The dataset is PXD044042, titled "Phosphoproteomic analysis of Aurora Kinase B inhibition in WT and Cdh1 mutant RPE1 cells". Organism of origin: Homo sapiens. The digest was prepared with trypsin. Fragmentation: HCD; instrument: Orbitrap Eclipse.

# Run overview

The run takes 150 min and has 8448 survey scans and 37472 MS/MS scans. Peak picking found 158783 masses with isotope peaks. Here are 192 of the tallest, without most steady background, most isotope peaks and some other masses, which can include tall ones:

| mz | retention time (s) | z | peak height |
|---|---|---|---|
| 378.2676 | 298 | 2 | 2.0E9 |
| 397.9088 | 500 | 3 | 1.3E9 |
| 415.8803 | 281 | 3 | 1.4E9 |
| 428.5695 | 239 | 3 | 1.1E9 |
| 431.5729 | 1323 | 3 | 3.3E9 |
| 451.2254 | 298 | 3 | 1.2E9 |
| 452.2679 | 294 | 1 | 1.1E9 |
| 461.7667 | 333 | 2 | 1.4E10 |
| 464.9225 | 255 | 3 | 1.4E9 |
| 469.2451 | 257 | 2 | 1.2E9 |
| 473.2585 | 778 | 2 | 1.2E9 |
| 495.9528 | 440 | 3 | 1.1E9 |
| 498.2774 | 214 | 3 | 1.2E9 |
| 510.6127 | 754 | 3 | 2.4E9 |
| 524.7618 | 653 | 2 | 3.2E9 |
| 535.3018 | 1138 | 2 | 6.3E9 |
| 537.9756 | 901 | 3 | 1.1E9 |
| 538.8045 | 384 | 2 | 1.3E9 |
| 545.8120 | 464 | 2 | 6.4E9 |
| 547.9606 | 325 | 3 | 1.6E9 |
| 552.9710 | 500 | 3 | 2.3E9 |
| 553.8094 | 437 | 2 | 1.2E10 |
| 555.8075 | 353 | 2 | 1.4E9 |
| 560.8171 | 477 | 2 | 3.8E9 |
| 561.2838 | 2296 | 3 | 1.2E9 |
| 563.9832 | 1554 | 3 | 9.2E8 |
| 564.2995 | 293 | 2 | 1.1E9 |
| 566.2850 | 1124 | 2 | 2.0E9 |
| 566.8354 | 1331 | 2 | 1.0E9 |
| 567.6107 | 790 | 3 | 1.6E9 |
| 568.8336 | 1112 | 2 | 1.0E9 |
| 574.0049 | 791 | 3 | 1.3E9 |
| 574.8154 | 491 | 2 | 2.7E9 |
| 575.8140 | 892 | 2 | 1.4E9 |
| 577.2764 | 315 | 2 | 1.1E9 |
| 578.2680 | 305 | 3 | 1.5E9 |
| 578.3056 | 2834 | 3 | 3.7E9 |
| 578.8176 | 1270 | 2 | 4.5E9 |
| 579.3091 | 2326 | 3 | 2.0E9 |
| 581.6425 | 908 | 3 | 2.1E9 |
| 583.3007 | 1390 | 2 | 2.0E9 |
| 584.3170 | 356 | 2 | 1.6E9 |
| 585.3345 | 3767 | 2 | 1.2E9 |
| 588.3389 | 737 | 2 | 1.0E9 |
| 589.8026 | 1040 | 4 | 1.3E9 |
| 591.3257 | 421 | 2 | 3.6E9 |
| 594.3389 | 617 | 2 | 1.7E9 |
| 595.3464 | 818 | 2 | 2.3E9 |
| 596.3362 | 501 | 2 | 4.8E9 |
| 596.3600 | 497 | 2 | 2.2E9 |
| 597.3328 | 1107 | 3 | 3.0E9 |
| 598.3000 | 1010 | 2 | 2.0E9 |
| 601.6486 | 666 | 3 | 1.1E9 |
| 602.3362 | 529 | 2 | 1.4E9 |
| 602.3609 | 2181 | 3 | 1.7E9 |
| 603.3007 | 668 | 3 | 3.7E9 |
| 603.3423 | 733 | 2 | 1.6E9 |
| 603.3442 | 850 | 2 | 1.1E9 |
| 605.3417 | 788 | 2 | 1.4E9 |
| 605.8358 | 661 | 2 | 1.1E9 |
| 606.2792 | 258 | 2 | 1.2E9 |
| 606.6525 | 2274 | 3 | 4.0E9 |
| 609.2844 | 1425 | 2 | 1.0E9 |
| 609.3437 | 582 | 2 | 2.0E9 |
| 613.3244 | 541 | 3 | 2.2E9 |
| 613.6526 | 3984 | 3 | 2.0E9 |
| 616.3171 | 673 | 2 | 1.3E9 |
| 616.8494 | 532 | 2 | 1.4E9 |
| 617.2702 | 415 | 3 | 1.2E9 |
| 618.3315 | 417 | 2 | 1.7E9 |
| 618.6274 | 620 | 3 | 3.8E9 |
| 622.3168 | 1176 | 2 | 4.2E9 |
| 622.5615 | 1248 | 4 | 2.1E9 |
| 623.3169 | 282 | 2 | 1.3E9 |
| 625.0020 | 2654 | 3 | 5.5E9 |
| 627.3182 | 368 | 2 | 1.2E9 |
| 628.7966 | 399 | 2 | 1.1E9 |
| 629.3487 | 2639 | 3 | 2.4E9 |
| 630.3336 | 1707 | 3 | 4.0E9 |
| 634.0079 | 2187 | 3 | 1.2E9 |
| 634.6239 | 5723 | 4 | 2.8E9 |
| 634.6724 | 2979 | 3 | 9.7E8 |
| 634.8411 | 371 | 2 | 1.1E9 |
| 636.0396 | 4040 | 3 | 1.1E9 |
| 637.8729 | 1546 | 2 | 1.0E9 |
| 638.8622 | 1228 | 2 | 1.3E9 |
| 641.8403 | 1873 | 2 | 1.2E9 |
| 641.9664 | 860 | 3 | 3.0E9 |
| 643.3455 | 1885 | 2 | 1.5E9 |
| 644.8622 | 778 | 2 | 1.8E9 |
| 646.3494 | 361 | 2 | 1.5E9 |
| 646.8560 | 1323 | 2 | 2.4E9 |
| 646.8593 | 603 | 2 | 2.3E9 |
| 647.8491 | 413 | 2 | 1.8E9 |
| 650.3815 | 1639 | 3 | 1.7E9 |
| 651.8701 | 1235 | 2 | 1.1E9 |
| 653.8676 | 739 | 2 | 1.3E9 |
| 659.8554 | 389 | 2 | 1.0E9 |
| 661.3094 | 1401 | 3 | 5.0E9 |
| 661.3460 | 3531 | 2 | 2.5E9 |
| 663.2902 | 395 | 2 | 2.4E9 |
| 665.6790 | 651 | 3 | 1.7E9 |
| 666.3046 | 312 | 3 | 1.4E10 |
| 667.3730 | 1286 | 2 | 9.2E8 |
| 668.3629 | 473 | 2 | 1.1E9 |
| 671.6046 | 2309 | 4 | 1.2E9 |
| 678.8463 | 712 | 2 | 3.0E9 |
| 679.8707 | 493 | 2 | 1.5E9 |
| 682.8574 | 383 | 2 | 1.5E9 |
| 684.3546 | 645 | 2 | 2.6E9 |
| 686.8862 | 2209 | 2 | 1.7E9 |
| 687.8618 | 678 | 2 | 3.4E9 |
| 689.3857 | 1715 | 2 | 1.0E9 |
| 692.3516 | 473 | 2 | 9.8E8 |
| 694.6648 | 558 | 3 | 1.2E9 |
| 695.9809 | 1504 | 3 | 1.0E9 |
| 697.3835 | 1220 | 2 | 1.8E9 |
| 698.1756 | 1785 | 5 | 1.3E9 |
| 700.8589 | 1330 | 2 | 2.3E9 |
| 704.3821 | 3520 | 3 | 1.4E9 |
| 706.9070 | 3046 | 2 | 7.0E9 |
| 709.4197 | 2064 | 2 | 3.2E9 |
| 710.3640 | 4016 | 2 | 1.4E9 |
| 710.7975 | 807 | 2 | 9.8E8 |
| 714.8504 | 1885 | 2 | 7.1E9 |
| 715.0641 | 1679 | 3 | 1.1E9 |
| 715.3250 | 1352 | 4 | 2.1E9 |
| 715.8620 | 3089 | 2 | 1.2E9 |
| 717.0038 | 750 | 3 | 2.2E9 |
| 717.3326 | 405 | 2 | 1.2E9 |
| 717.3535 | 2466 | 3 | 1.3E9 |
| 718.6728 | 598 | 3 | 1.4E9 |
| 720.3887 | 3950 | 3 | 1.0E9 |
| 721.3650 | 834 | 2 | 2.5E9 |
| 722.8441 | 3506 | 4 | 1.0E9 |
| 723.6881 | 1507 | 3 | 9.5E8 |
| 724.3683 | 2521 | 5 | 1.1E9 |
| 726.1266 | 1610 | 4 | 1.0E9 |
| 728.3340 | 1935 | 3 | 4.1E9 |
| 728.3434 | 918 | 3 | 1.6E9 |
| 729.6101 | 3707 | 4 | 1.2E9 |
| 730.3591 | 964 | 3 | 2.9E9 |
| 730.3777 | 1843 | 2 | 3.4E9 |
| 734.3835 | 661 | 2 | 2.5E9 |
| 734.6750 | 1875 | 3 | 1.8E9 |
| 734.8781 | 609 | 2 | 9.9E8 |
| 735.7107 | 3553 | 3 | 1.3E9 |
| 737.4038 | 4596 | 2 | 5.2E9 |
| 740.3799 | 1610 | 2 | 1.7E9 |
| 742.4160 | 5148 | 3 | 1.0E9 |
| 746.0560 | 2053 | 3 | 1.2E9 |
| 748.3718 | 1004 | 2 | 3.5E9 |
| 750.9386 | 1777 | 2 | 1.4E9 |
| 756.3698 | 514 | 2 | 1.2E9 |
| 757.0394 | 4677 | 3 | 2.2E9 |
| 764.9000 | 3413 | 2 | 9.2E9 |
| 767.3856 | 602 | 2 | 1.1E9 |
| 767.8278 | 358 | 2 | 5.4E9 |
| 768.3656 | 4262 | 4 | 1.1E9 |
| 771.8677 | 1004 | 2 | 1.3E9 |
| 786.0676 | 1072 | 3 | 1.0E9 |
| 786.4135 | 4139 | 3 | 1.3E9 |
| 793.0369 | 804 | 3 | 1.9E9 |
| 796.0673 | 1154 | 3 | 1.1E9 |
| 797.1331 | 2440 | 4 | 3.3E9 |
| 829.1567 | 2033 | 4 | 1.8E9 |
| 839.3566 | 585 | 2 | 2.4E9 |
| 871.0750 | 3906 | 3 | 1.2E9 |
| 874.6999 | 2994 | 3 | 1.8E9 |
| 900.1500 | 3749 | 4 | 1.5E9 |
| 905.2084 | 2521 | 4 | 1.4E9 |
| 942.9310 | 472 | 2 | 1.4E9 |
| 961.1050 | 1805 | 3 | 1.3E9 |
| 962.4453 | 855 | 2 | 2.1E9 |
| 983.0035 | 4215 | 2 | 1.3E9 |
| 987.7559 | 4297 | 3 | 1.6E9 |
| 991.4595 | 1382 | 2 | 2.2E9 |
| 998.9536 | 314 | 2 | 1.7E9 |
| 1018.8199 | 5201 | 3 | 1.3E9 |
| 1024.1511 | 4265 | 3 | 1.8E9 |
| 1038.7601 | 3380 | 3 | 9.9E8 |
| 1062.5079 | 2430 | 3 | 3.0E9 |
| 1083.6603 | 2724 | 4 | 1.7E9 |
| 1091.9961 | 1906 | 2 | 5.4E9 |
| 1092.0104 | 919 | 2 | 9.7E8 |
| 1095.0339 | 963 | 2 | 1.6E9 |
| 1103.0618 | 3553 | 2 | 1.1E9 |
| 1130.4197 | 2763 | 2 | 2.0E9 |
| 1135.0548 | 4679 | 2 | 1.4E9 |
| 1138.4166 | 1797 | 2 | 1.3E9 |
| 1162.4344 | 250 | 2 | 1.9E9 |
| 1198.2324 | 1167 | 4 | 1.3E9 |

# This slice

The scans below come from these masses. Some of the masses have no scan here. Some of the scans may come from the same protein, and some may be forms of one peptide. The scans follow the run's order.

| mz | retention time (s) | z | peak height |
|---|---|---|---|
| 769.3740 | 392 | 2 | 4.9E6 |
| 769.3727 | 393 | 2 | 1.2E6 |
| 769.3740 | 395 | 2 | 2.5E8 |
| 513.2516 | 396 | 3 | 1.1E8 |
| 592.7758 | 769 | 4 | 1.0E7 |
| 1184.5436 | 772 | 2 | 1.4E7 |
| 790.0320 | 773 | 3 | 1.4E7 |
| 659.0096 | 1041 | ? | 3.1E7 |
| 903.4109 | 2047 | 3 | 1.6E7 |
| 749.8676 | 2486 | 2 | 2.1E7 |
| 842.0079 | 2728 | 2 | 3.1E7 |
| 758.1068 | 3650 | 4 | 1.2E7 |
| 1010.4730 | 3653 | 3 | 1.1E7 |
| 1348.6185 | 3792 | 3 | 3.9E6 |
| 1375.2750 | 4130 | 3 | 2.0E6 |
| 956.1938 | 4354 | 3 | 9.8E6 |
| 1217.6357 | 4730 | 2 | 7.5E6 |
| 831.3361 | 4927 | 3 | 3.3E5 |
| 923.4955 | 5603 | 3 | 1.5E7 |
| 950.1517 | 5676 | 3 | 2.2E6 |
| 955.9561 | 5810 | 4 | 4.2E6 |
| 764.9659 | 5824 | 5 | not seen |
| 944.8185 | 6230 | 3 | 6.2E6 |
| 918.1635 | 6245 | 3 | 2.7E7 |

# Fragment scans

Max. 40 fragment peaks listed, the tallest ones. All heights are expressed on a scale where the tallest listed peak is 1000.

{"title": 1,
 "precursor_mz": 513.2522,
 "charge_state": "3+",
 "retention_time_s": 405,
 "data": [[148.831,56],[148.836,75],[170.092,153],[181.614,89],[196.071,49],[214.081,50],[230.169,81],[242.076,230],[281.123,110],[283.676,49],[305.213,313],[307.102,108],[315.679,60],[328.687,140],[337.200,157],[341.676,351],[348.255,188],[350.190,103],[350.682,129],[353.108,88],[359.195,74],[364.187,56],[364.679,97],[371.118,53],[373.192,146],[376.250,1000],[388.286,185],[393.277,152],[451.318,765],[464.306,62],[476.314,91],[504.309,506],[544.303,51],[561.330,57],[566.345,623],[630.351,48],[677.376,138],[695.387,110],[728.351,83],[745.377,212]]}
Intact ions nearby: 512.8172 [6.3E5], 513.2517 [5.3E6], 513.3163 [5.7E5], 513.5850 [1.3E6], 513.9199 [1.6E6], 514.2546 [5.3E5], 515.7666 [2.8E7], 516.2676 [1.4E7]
Labelled peaks: 451.318 (y1); 566.345 (y2); 283.676 (y2++); 695.387 (y3); 376.250 (b1); 504.309 (b2); 561.330 (b3); 677.376 (y3-H2O); 544.303 (b3-NH3); 630.351 (b4-H3PO4); 745.377 (b5-H3PO4); 348.255 (a1); 476.314 (a2); 305.213 (intact tag)
Suggested sequence: (tmtpro)-AQGS(ph)DEDK(tmtpro) - 99%
From: RNA polymerase-associated protein LEO1 (LEO1, Q8WVC0)

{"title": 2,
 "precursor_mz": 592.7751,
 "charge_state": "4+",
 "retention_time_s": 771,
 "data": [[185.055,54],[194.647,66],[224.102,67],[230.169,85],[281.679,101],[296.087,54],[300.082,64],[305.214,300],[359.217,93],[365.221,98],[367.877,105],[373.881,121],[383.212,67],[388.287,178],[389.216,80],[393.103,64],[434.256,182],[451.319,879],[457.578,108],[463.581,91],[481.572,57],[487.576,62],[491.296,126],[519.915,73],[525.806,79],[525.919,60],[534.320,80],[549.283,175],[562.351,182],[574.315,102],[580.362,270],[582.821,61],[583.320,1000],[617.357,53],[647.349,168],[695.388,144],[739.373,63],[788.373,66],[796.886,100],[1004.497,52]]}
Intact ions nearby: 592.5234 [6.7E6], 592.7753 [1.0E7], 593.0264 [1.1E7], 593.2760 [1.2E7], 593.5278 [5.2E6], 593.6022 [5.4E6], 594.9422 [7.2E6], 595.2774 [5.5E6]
Labelled peaks: 451.319 (y1); 580.362 (y2); 695.388 (y3); 434.256 (b1); 549.283 (b2); 491.296 (b3++); 562.351 (y2-H2O); 281.679 (y2-H2O++); 525.806 (b4-H3PO4++); 583.320 (b5-H3PO4++); 647.349 (b6-H3PO4++); 305.214 (intact tag)
Suggested sequence: (tmtpro)-EDK(tmtpro)S(ph)DQS(ph)DDEK(tmtpro) - 99%
From: RNA polymerase-associated protein LEO1 (LEO1, Q8WVC0)

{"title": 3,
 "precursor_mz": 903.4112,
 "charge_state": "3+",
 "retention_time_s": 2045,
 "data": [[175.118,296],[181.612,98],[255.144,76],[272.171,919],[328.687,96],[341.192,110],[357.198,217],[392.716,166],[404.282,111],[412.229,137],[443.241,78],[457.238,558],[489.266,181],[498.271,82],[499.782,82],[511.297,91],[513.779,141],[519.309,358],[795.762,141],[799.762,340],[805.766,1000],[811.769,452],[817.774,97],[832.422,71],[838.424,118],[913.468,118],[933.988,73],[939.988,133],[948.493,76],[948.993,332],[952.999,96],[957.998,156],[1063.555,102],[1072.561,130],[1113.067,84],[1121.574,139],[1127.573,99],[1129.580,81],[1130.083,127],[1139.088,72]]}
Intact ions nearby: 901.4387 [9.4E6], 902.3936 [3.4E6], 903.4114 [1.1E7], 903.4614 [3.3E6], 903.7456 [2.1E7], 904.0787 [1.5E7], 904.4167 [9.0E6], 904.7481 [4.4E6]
Labelled peaks: 175.118 (y1); 272.171 (y2); 404.282 (b1); 519.309 (b2); 328.687 (b3++); 357.198 (b4++); 392.716 (b5++); 913.468 (b6); 457.238 (b6++); 513.779 (b7++); 255.144 (y2-NH3); 341.192 (y3-H3PO4); 412.229 (y4-H3PO4); 511.297 (y5-H3PO4); 498.271 (y10-H3PO4++)
Suggested sequence: (tmtpro)-VDHGAEIIT(ph)QS(ph)PGRSSVAS(ph)PR - 65% / (tmtpro)-VDHGAEIITQS(ph)PGRS(ph)SVAS(ph)PR - 10% / (tmtpro)-VDHGAEIITQS(ph)PGRSS(ph)VAS(ph)PR - 10%
From: Microtubule-associated protein 2 (MAP2, P11137)

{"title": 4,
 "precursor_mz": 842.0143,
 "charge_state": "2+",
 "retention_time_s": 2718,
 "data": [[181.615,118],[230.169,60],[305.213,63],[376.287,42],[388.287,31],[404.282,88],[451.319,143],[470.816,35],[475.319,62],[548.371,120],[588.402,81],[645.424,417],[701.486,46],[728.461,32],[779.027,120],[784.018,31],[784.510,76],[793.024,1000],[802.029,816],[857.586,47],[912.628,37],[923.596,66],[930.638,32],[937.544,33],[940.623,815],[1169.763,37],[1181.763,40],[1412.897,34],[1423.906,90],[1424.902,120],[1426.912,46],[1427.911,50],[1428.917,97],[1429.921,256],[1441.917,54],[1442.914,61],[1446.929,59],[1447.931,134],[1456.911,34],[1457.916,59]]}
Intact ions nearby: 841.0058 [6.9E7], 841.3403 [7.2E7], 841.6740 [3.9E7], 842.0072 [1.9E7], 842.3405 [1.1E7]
Labelled peaks: 451.319 (y1); 548.371 (y2); 645.424 (y3); 404.282 (b1); 475.319 (b2); 588.402 (b3); 701.486 (b4); 857.586 (b5); 728.461 (y4-H3PO4); 1181.763 (y8-H3PO4); 940.623 (b6-H3PO4); 470.816 (b6-H3PO4++); 376.287 (a1); 793.024 (prec-H3PO4++); 305.213 (intact tag)
Suggested sequence: (tmtpro)-VAIIRT(ph)PPK(tmtpro) - 99%
From: Microtubule-associated protein 2 (MAP2, P11137)

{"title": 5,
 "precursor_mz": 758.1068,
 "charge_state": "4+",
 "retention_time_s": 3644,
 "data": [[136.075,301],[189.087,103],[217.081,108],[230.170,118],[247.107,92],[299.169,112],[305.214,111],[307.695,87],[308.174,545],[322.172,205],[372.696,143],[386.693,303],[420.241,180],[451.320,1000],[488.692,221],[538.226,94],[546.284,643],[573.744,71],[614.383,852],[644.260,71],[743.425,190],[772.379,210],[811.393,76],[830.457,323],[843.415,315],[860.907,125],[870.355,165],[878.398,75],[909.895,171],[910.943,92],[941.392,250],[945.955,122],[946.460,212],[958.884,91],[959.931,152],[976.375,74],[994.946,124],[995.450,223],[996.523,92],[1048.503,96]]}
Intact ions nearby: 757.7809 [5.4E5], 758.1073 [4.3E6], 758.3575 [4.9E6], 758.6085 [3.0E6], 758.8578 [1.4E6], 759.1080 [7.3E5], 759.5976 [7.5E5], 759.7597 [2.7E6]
Labelled peaks: 451.320 (y1); 614.383 (y2); 307.695 (y2++); 743.425 (y3); 830.457 (y4); 420.241 (b1); 644.260 (b3); 870.355 (b5); 941.392 (b6); 958.884 (b14++); 546.284 (b3-H3PO4); 772.379 (b5-H3PO4); 843.415 (b6-H3PO4); 909.895 (b14-H3PO4++); 994.946 (b16-H3PO4++); 189.087 (internal SE-CO); 217.081 (internal SE); 136.075 (imm Y); 305.214 (intact tag); 995.450 (b16-H3PO4++ isotope)
Suggested sequence: (tmtpro)-DGS(ph)PEAPAS(ph)PEREEVALSEYK(tmtpro) - 99%
From: Microtubule-associated protein 2 (MAP2, P11137)

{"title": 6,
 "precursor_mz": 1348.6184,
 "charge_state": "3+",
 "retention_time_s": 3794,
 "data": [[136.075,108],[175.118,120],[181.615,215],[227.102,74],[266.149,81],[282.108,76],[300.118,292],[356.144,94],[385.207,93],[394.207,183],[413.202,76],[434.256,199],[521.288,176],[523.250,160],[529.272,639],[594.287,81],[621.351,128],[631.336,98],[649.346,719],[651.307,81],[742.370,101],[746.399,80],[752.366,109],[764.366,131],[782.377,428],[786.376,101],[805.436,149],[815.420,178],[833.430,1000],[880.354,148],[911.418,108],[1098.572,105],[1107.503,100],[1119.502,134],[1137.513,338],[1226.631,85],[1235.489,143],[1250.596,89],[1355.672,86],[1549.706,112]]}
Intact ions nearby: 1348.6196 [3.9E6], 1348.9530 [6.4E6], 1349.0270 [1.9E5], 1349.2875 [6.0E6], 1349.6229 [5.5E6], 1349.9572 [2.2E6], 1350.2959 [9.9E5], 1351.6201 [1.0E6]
Labelled peaks: 175.118 (y1); 529.272 (y4); 880.354 (y7); 1235.489 (y10); 434.256 (b1); 521.288 (b2); 649.346 (b3); 746.399 (b4); 833.430 (b5); 1098.572 (b8); 1226.631 (b9); 1355.672 (b10); 782.377 (y7-H3PO4); 911.418 (y8-H3PO4); 1137.513 (y10-H3PO4); 1250.596 (y11-H3PO4); 1549.706 (y14-H3PO4); 631.336 (b3-H2O); 815.420 (b5-H2O); 621.351 (a3); 805.436 (a5); 227.102 (internal PE); 266.149 (internal PPA); 282.108 (internal PSD-H2O); 300.118 (internal PSD); 356.144 (internal PEE); 394.207 (internal PPAQ); 413.202 (internal PSDL); 523.250 (internal PPAQE); 594.287 (internal PPAQEA); 136.075 (imm Y)
Suggested sequence: (tmtpro)-ESQPSPPAQEAGYSTLAQSYPSDLPEEPSS(ph)PQER - 80% / (tmtpro)-ESQPSPPAQEAGYSTLAQSYPSDLPEEPS(ph)SPQER - 10%
From: Microtubule-associated protein 2 (MAP2, P11137)

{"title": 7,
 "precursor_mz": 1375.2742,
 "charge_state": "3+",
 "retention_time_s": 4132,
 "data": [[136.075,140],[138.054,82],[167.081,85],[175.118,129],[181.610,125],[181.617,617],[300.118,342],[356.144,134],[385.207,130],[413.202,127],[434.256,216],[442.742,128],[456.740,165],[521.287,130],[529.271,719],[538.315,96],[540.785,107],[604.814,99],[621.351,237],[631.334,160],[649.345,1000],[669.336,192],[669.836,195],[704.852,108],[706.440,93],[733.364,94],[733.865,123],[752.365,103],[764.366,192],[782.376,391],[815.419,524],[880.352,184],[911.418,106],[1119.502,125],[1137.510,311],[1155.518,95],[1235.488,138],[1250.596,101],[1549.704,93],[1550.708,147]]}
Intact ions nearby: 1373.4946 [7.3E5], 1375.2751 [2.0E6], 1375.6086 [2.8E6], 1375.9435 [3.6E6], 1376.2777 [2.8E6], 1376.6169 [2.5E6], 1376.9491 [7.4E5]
Labelled peaks: 175.118 (y1); 529.271 (y4); 880.352 (y7); 1235.488 (y10); 434.256 (b1); 521.287 (b2); 649.345 (b3); 782.376 (y7-H3PO4); 911.418 (y8-H3PO4); 1137.510 (y10-H3PO4); 1250.596 (y11-H3PO4); 1549.704 (y14-H3PO4); 631.334 (b3-H2O); 815.419 (b5-H3PO4); 621.351 (a3); 300.118 (internal PSD); 356.144 (internal PEE); 413.202 (internal PSDL); 136.075 (imm Y); 1550.708 (y14-H3PO4 isotope)
Suggested sequence: (tmtpro)-ESQPS(ph)PPAQEAGYSTLAQSYPSDLPEEPSS(ph)PQER - 75% / (tmtpro)-ESQPS(ph)PPAQEAGYSTLAQSYPSDLPEEPS(ph)SPQER - 10%
From: Microtubule-associated protein 2 (MAP2, P11137)

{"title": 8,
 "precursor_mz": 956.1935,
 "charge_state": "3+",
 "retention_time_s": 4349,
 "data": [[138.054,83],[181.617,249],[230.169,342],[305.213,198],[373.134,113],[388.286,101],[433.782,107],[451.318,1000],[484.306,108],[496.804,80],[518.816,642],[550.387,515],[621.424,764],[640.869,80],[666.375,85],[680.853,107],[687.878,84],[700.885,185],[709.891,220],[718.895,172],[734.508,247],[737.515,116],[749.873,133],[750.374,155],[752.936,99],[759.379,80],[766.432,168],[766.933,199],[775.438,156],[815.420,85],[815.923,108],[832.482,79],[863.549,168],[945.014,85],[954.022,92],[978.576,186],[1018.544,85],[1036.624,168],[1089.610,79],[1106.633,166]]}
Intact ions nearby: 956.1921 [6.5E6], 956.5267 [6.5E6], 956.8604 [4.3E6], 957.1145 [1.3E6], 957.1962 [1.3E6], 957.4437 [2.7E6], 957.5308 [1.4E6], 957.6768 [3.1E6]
Labelled peaks: 451.318 (y1); 550.387 (y2); 621.424 (y3); 734.508 (y4); 863.549 (y5); 978.576 (y6); 1106.633 (y7); 737.515 (b1); 433.782 (b2++); 484.306 (b3++); 680.853 (b6++); 1089.610 (y7-NH3); 1036.624 (b4-H3PO4); 518.816 (b4-H3PO4++); 718.895 (b8-H3PO4++); 775.438 (b9-H3PO4++); 815.420 (b9-H2O++); 373.134 (internal QDE); 305.213 (intact tag); 815.923 (b9-H2O++ isotope)
Suggested sequence: (tmtpro)-K(tmtpro)ETS(ph)PESSLIQDEIAVK(tmtpro) - 95%
From: Microtubule-associated protein 2 (MAP2, P11137)

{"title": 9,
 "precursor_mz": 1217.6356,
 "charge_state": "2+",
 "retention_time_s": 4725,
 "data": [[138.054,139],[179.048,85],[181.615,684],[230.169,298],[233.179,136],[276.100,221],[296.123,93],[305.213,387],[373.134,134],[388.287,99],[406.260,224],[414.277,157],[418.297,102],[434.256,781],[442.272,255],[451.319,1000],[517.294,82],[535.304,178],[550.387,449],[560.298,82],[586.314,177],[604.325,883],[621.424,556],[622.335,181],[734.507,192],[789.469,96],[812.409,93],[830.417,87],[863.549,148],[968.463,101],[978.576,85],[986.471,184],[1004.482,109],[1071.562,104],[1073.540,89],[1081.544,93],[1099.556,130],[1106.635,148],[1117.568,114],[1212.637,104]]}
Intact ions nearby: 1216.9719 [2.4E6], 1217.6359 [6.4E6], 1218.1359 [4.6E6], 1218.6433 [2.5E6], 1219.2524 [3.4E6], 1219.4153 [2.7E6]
Labelled peaks: 451.319 (y1); 550.387 (y2); 621.424 (y3); 734.507 (y4); 863.549 (y5); 978.576 (y6); 1106.635 (y7); 434.256 (b1); 535.304 (b2); 622.335 (b3); 517.294 (b2-H2O); 604.325 (b3-H2O); 830.417 (b5-H2O); 1004.482 (b7-H3PO4); 1117.568 (b8-H3PO4); 406.260 (a1); 373.134 (internal QDE); 305.213 (intact tag)
Suggested sequence: (tmtpro)-ETSPES(ph)SLIQDEIAVK(tmtpro) - 45% / (tmtpro)-ETSPESS(ph)LIQDEIAVK(tmtpro) - 25% / (tmtpro)-ETS(ph)PESSLIQDEIAVK(tmtpro) - 25%
From: Microtubule-associated protein 2 (MAP2, P11137)

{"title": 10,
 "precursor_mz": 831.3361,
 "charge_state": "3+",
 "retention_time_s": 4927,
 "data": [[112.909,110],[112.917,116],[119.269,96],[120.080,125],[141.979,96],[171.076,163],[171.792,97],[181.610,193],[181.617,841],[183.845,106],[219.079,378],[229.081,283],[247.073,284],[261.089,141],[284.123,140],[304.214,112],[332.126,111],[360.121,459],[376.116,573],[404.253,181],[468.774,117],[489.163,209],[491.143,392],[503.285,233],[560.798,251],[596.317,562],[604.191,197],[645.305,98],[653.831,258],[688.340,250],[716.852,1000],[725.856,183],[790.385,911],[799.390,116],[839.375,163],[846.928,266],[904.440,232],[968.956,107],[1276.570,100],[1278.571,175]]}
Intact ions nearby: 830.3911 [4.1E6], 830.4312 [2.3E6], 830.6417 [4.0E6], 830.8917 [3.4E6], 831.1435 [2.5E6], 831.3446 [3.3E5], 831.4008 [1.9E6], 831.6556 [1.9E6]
Labelled peaks: 304.214 (y2++); 404.253 (y4++); 468.774 (y5++); 645.305 (y8++); 229.081 (b2); 360.121 (b3); 489.163 (b4); 604.191 (b5); 503.285 (y6-H3PO4++); 560.798 (y7-H3PO4++); 596.317 (y8-H3PO4++); 653.831 (y9-H3PO4++); 839.375 (y12-H3PO4++); 332.126 (a3); 376.116 (internal DME); 491.143 (internal DMED); 120.080 (imm F)
Suggested sequence: (ac)-ADMEDLFGS(ph)DADS(ph)EAERK(tmtpro) - 99%
From: RNA polymerase-associated protein LEO1 (LEO1, Q8WVC0)

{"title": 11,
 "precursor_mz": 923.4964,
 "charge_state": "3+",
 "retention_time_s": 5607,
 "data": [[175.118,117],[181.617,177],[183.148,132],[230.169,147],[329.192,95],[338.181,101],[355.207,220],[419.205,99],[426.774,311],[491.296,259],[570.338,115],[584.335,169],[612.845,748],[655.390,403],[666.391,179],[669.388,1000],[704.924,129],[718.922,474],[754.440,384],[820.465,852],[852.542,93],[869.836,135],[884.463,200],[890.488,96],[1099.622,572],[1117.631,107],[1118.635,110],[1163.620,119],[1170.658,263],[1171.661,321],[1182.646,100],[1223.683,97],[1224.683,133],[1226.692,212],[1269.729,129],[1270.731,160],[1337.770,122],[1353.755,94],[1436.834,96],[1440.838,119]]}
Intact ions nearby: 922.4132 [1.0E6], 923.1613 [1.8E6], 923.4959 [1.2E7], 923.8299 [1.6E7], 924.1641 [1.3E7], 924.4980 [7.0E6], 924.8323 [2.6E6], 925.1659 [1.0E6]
Labelled peaks: 175.118 (y1); 419.205 (y3); 884.463 (y8); 852.542 (b2); 426.774 (b2++); 491.296 (b3++); 584.335 (b4++); 1224.683 (b5); 612.845 (b5++); 1337.770 (b6); 669.388 (b6++); 1436.834 (b7); 718.922 (b7++); 754.440 (b8++); 355.207 (y3-CH4SO); 666.391 (y6-CH4SO); 820.465 (y8-CH4SO); 1163.620 (y11-H3PO4)
Suggested sequence: (tmtpro)-K(tmtpro)DEWGLVAPIS(ph)PGPLTPM(ox)R - 98%
From: Microtubule-associated protein 2 (MAP2, P11137)

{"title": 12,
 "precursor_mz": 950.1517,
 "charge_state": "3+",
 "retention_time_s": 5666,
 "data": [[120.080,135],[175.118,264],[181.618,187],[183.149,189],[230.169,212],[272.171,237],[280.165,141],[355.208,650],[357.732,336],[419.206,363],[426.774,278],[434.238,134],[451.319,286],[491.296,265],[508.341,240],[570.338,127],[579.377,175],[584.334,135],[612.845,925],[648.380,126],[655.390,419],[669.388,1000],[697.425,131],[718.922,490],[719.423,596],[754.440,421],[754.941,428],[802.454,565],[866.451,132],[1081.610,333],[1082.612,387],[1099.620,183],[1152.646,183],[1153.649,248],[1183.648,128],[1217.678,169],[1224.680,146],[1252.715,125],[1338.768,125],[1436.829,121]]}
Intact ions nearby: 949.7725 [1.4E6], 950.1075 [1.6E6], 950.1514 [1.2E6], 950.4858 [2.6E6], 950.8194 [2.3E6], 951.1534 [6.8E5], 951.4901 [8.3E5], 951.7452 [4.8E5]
Compared with scan 11, the neutral mass is about 79.97 Da heavier. Recurring here: that scan's b5, b5++, b6++, b7, b7++, b8++, y1 and y3.
Labelled peaks: 175.118 (y1); 419.206 (y3); 426.774 (b2++); 491.296 (b3++); 584.334 (b4++); 1224.680 (b5); 612.845 (b5++); 669.388 (b6++); 1436.829 (b7); 718.922 (b7++); 754.440 (b8++); 355.208 (y3-CH4SO); 866.451 (y8-H3PO4); 719.423 (b7++ isotope); 754.941 (b8++ isotope)
Suggested sequence: (tmtpro)-K(tmtpro)DEWGLVAPIS(ph)PGPLT(ph)PM(ox)R - 99%
From: Microtubule-associated protein 2 (MAP2, P11137)

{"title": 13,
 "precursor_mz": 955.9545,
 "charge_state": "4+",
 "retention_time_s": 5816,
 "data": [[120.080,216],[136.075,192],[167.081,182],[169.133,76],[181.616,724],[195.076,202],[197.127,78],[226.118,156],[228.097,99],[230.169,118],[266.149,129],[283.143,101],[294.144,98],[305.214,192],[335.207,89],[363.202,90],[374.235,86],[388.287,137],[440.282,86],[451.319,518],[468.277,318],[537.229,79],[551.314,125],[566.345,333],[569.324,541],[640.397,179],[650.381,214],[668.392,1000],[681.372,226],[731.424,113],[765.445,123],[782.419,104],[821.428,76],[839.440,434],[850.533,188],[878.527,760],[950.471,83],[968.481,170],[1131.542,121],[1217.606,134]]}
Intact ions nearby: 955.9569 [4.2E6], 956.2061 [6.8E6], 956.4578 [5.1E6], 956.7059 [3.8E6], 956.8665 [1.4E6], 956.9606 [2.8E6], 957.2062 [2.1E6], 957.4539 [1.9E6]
Labelled peaks: 451.319 (y1); 566.345 (y2); 681.372 (y3); 782.419 (y4); 839.440 (y5); 968.481 (y6); 1131.542 (y7); 468.277 (b1); 569.324 (b2); 668.392 (b3); 765.445 (b4); 878.527 (b5); 821.428 (y5-H2O); 950.471 (y6-H2O); 551.314 (b2-H2O); 650.381 (b3-H2O); 440.282 (a1); 640.397 (a3); 850.533 (a5); 169.133 (internal VP-CO); 197.127 (internal VP); 120.080 (imm F); 136.075 (imm Y); 305.214 (intact tag)
Suggested sequence: (tmtpro)-YTVPLPS(ph)PVQDSENLSGESGTFYEGTDDK(tmtpro) - 80%
From: Microtubule-associated protein 2 (MAP2, P11137), if the peptide is right

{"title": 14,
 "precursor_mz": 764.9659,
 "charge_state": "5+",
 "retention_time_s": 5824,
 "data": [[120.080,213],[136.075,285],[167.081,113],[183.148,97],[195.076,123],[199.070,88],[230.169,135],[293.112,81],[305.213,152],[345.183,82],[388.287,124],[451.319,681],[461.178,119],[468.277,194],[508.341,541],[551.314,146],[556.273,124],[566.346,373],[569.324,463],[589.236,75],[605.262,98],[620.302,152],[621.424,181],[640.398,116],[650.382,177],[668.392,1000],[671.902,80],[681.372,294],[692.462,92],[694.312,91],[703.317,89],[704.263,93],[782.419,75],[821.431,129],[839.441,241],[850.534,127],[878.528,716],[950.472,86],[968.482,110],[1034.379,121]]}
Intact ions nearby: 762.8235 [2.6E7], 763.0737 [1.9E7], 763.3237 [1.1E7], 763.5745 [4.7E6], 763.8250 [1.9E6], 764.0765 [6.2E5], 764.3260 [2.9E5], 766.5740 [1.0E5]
Labelled peaks: 451.319 (y1); 566.346 (y2); 681.372 (y3); 782.419 (y4); 839.441 (y5); 968.482 (y6); 468.277 (b1); 569.324 (b2); 668.392 (b3); 878.528 (b5); 821.431 (y5-H2O); 950.472 (y6-H2O); 551.314 (b2-H2O); 650.382 (b3-H2O); 640.398 (a3); 850.534 (a5); 293.112 (internal YE); 461.178 (internal PS(ph)PV); 589.236 (internal PS(ph)PVQ); 704.263 (internal PS(ph)PVQD); 120.080 (imm F); 136.075 (imm Y); 305.213 (intact tag)
Suggested sequence: (tmtpro)-YTVPLPS(ph)PVQDSENLSGESGTFYEGTDDK(tmtpro) - 75%
From: Microtubule-associated protein 2 (MAP2, P11137), if the peptide is right

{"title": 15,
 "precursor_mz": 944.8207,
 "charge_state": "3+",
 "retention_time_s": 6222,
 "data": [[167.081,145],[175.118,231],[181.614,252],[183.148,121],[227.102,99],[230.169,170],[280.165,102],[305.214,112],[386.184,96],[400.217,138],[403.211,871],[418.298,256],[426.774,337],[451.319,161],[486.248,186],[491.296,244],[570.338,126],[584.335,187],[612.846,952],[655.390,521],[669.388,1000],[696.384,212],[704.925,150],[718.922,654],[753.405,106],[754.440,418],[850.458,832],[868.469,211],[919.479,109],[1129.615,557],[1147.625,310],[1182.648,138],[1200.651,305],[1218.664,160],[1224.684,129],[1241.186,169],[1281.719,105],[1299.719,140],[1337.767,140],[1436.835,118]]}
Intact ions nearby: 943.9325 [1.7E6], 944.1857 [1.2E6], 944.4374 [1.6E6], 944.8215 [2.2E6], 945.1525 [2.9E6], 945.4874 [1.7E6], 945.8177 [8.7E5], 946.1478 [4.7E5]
Relative to scan 12, this peptide measures about 15.99 Da lighter. Shared peaks include scan 12's b4++, b5, b5++, b6++, b7, b7++, b8++ and y1. Moved by the same mass: that scan's y3 to 403.211.
Labelled peaks: 175.118 (y1); 403.211 (y3); 426.774 (b2++); 491.296 (b3++); 584.335 (b4++); 1224.684 (b5); 612.846 (b5++); 1337.767 (b6); 669.388 (b6++); 1436.835 (b7); 718.922 (b7++); 754.440 (b8++); 386.184 (y3-NH3); 486.248 (y4-H3PO4); 696.384 (y6-H3PO4); 753.405 (y7-H3PO4); 850.458 (y8-H3PO4); 305.214 (intact tag)
Suggested sequence: (tmtpro)-K(tmtpro)DEWGLVAPIS(ph)PGPLT(ph)PMR - 99%
From: Microtubule-associated protein 2 (MAP2, P11137)

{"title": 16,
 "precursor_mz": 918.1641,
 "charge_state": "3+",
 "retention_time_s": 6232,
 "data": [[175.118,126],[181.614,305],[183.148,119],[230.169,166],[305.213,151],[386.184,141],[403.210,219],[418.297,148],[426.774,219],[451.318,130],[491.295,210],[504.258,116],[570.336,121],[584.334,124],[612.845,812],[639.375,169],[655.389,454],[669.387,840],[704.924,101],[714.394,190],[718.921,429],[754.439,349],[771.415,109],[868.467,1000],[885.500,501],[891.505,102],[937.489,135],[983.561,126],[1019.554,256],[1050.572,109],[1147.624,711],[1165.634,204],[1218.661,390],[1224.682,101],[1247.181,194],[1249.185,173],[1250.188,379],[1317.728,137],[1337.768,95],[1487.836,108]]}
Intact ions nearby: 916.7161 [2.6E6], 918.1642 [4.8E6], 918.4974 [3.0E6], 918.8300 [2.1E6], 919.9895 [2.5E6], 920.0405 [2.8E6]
Against scan 15, this peptide measures about 79.97 Da lighter. Recurring here: scan 15's b5, b5++, b6, b6++, b7++, b8++, y1 and y3.
Labelled peaks: 175.118 (y1); 403.210 (y3); 504.258 (y4); 714.394 (y6); 771.415 (y7); 868.467 (y8); 426.774 (b2++); 491.295 (b3++); 584.334 (b4++); 1224.682 (b5); 612.845 (b5++); 1337.768 (b6); 669.387 (b6++); 718.921 (b7++); 754.439 (b8++); 386.184 (y3-NH3); 937.489 (y9-H3PO4); 1050.572 (y10-H3PO4); 1147.624 (y11-H3PO4); 1218.661 (y12-H3PO4); 1317.728 (y13-H3PO4); 1487.836 (y15-H3PO4); 885.500 (prec-H3PO4+++); 305.213 (intact tag)
Suggested sequence: (tmtpro)-K(tmtpro)DEWGLVAPIS(ph)PGPLTPMR - 99%
From: Microtubule-associated protein 2 (MAP2, P11137)

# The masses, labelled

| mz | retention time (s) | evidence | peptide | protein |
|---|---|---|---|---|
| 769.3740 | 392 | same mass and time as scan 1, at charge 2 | (tmtpro)-AQGS(ph)DEDK(tmtpro) | LEO1 |
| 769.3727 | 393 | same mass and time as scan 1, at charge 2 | (tmtpro)-AQGS(ph)DEDK(tmtpro) | LEO1 |
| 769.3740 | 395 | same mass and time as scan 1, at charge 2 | (tmtpro)-AQGS(ph)DEDK(tmtpro) | LEO1 |
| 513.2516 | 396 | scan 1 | (tmtpro)-AQGS(ph)DEDK(tmtpro) | LEO1 |
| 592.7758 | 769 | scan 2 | (tmtpro)-EDK(tmtpro)S(ph)DQS(ph)DDEK(tmtpro) | LEO1 |
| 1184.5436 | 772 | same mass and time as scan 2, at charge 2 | (tmtpro)-EDK(tmtpro)S(ph)DQS(ph)DDEK(tmtpro) | LEO1 |
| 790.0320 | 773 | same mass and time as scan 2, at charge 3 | (tmtpro)-EDK(tmtpro)S(ph)DQS(ph)DDEK(tmtpro) | LEO1 |
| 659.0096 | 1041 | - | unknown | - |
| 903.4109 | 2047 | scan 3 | (tmtpro)-VDHGAEIIT(ph)QS(ph)PGRSSVAS(ph)PR (site uncertain) | MAP2 |
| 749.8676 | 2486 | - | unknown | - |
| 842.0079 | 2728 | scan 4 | (tmtpro)-VAIIRT(ph)PPK(tmtpro) | MAP2 |
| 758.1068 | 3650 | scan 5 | (tmtpro)-DGS(ph)PEAPAS(ph)PEREEVALSEYK(tmtpro) | MAP2 |
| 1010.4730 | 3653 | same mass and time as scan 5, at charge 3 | (tmtpro)-DGS(ph)PEAPAS(ph)PEREEVALSEYK(tmtpro) | MAP2 |
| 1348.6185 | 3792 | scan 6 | (tmtpro)-ESQPSPPAQEAGYSTLAQSYPSDLPEEPSS(ph)PQER (site uncertain) | MAP2 |
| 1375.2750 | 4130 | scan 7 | (tmtpro)-ESQPS(ph)PPAQEAGYSTLAQSYPSDLPEEPSS(ph)PQER (site uncertain) | MAP2 |
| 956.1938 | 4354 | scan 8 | (tmtpro)-K(tmtpro)ETS(ph)PESSLIQDEIAVK(tmtpro) | MAP2 |
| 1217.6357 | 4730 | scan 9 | (tmtpro)-ETSPES(ph)SLIQDEIAVK(tmtpro) (site uncertain) | MAP2 |
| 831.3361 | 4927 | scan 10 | (ac)-ADMEDLFGS(ph)DADS(ph)EAERK(tmtpro) | LEO1 |
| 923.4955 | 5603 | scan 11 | (tmtpro)-K(tmtpro)DEWGLVAPIS(ph)PGPLTPM(ox)R | MAP2 |
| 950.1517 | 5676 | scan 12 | (tmtpro)-K(tmtpro)DEWGLVAPIS(ph)PGPLT(ph)PM(ox)R | MAP2 |
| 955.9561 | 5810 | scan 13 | (tmtpro)-YTVPLPS(ph)PVQDSENLSGESGTFYEGTDDK(tmtpro) (uncertain) | MAP2, if the peptide is right |
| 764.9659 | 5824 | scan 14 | (tmtpro)-YTVPLPS(ph)PVQDSENLSGESGTFYEGTDDK(tmtpro) (uncertain) | MAP2, if the peptide is right |
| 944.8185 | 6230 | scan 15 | (tmtpro)-K(tmtpro)DEWGLVAPIS(ph)PGPLT(ph)PMR | MAP2 |
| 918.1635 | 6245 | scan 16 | (tmtpro)-K(tmtpro)DEWGLVAPIS(ph)PGPLTPMR | MAP2 |

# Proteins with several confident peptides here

- Scans 1, 2 and 10: 3 peptides of RNA polymerase-associated protein LEO1 (LEO1, Q8WVC0). These scans cover residues 2-19, 148-158 and 168-175 of its 666 residues.
- Scans 3, 4, 5, 6, 7, 8, 9, 11, 12, 15 and 16: 7 peptides of Microtubule-associated protein 2 (MAP2, P11137). These scans cover residues 275-293, 625-658, 1152-1168, 1345-1365, 1644-1652 and 1772-1792 of its 1827 residues. Scans 13 and 14 may belong here too.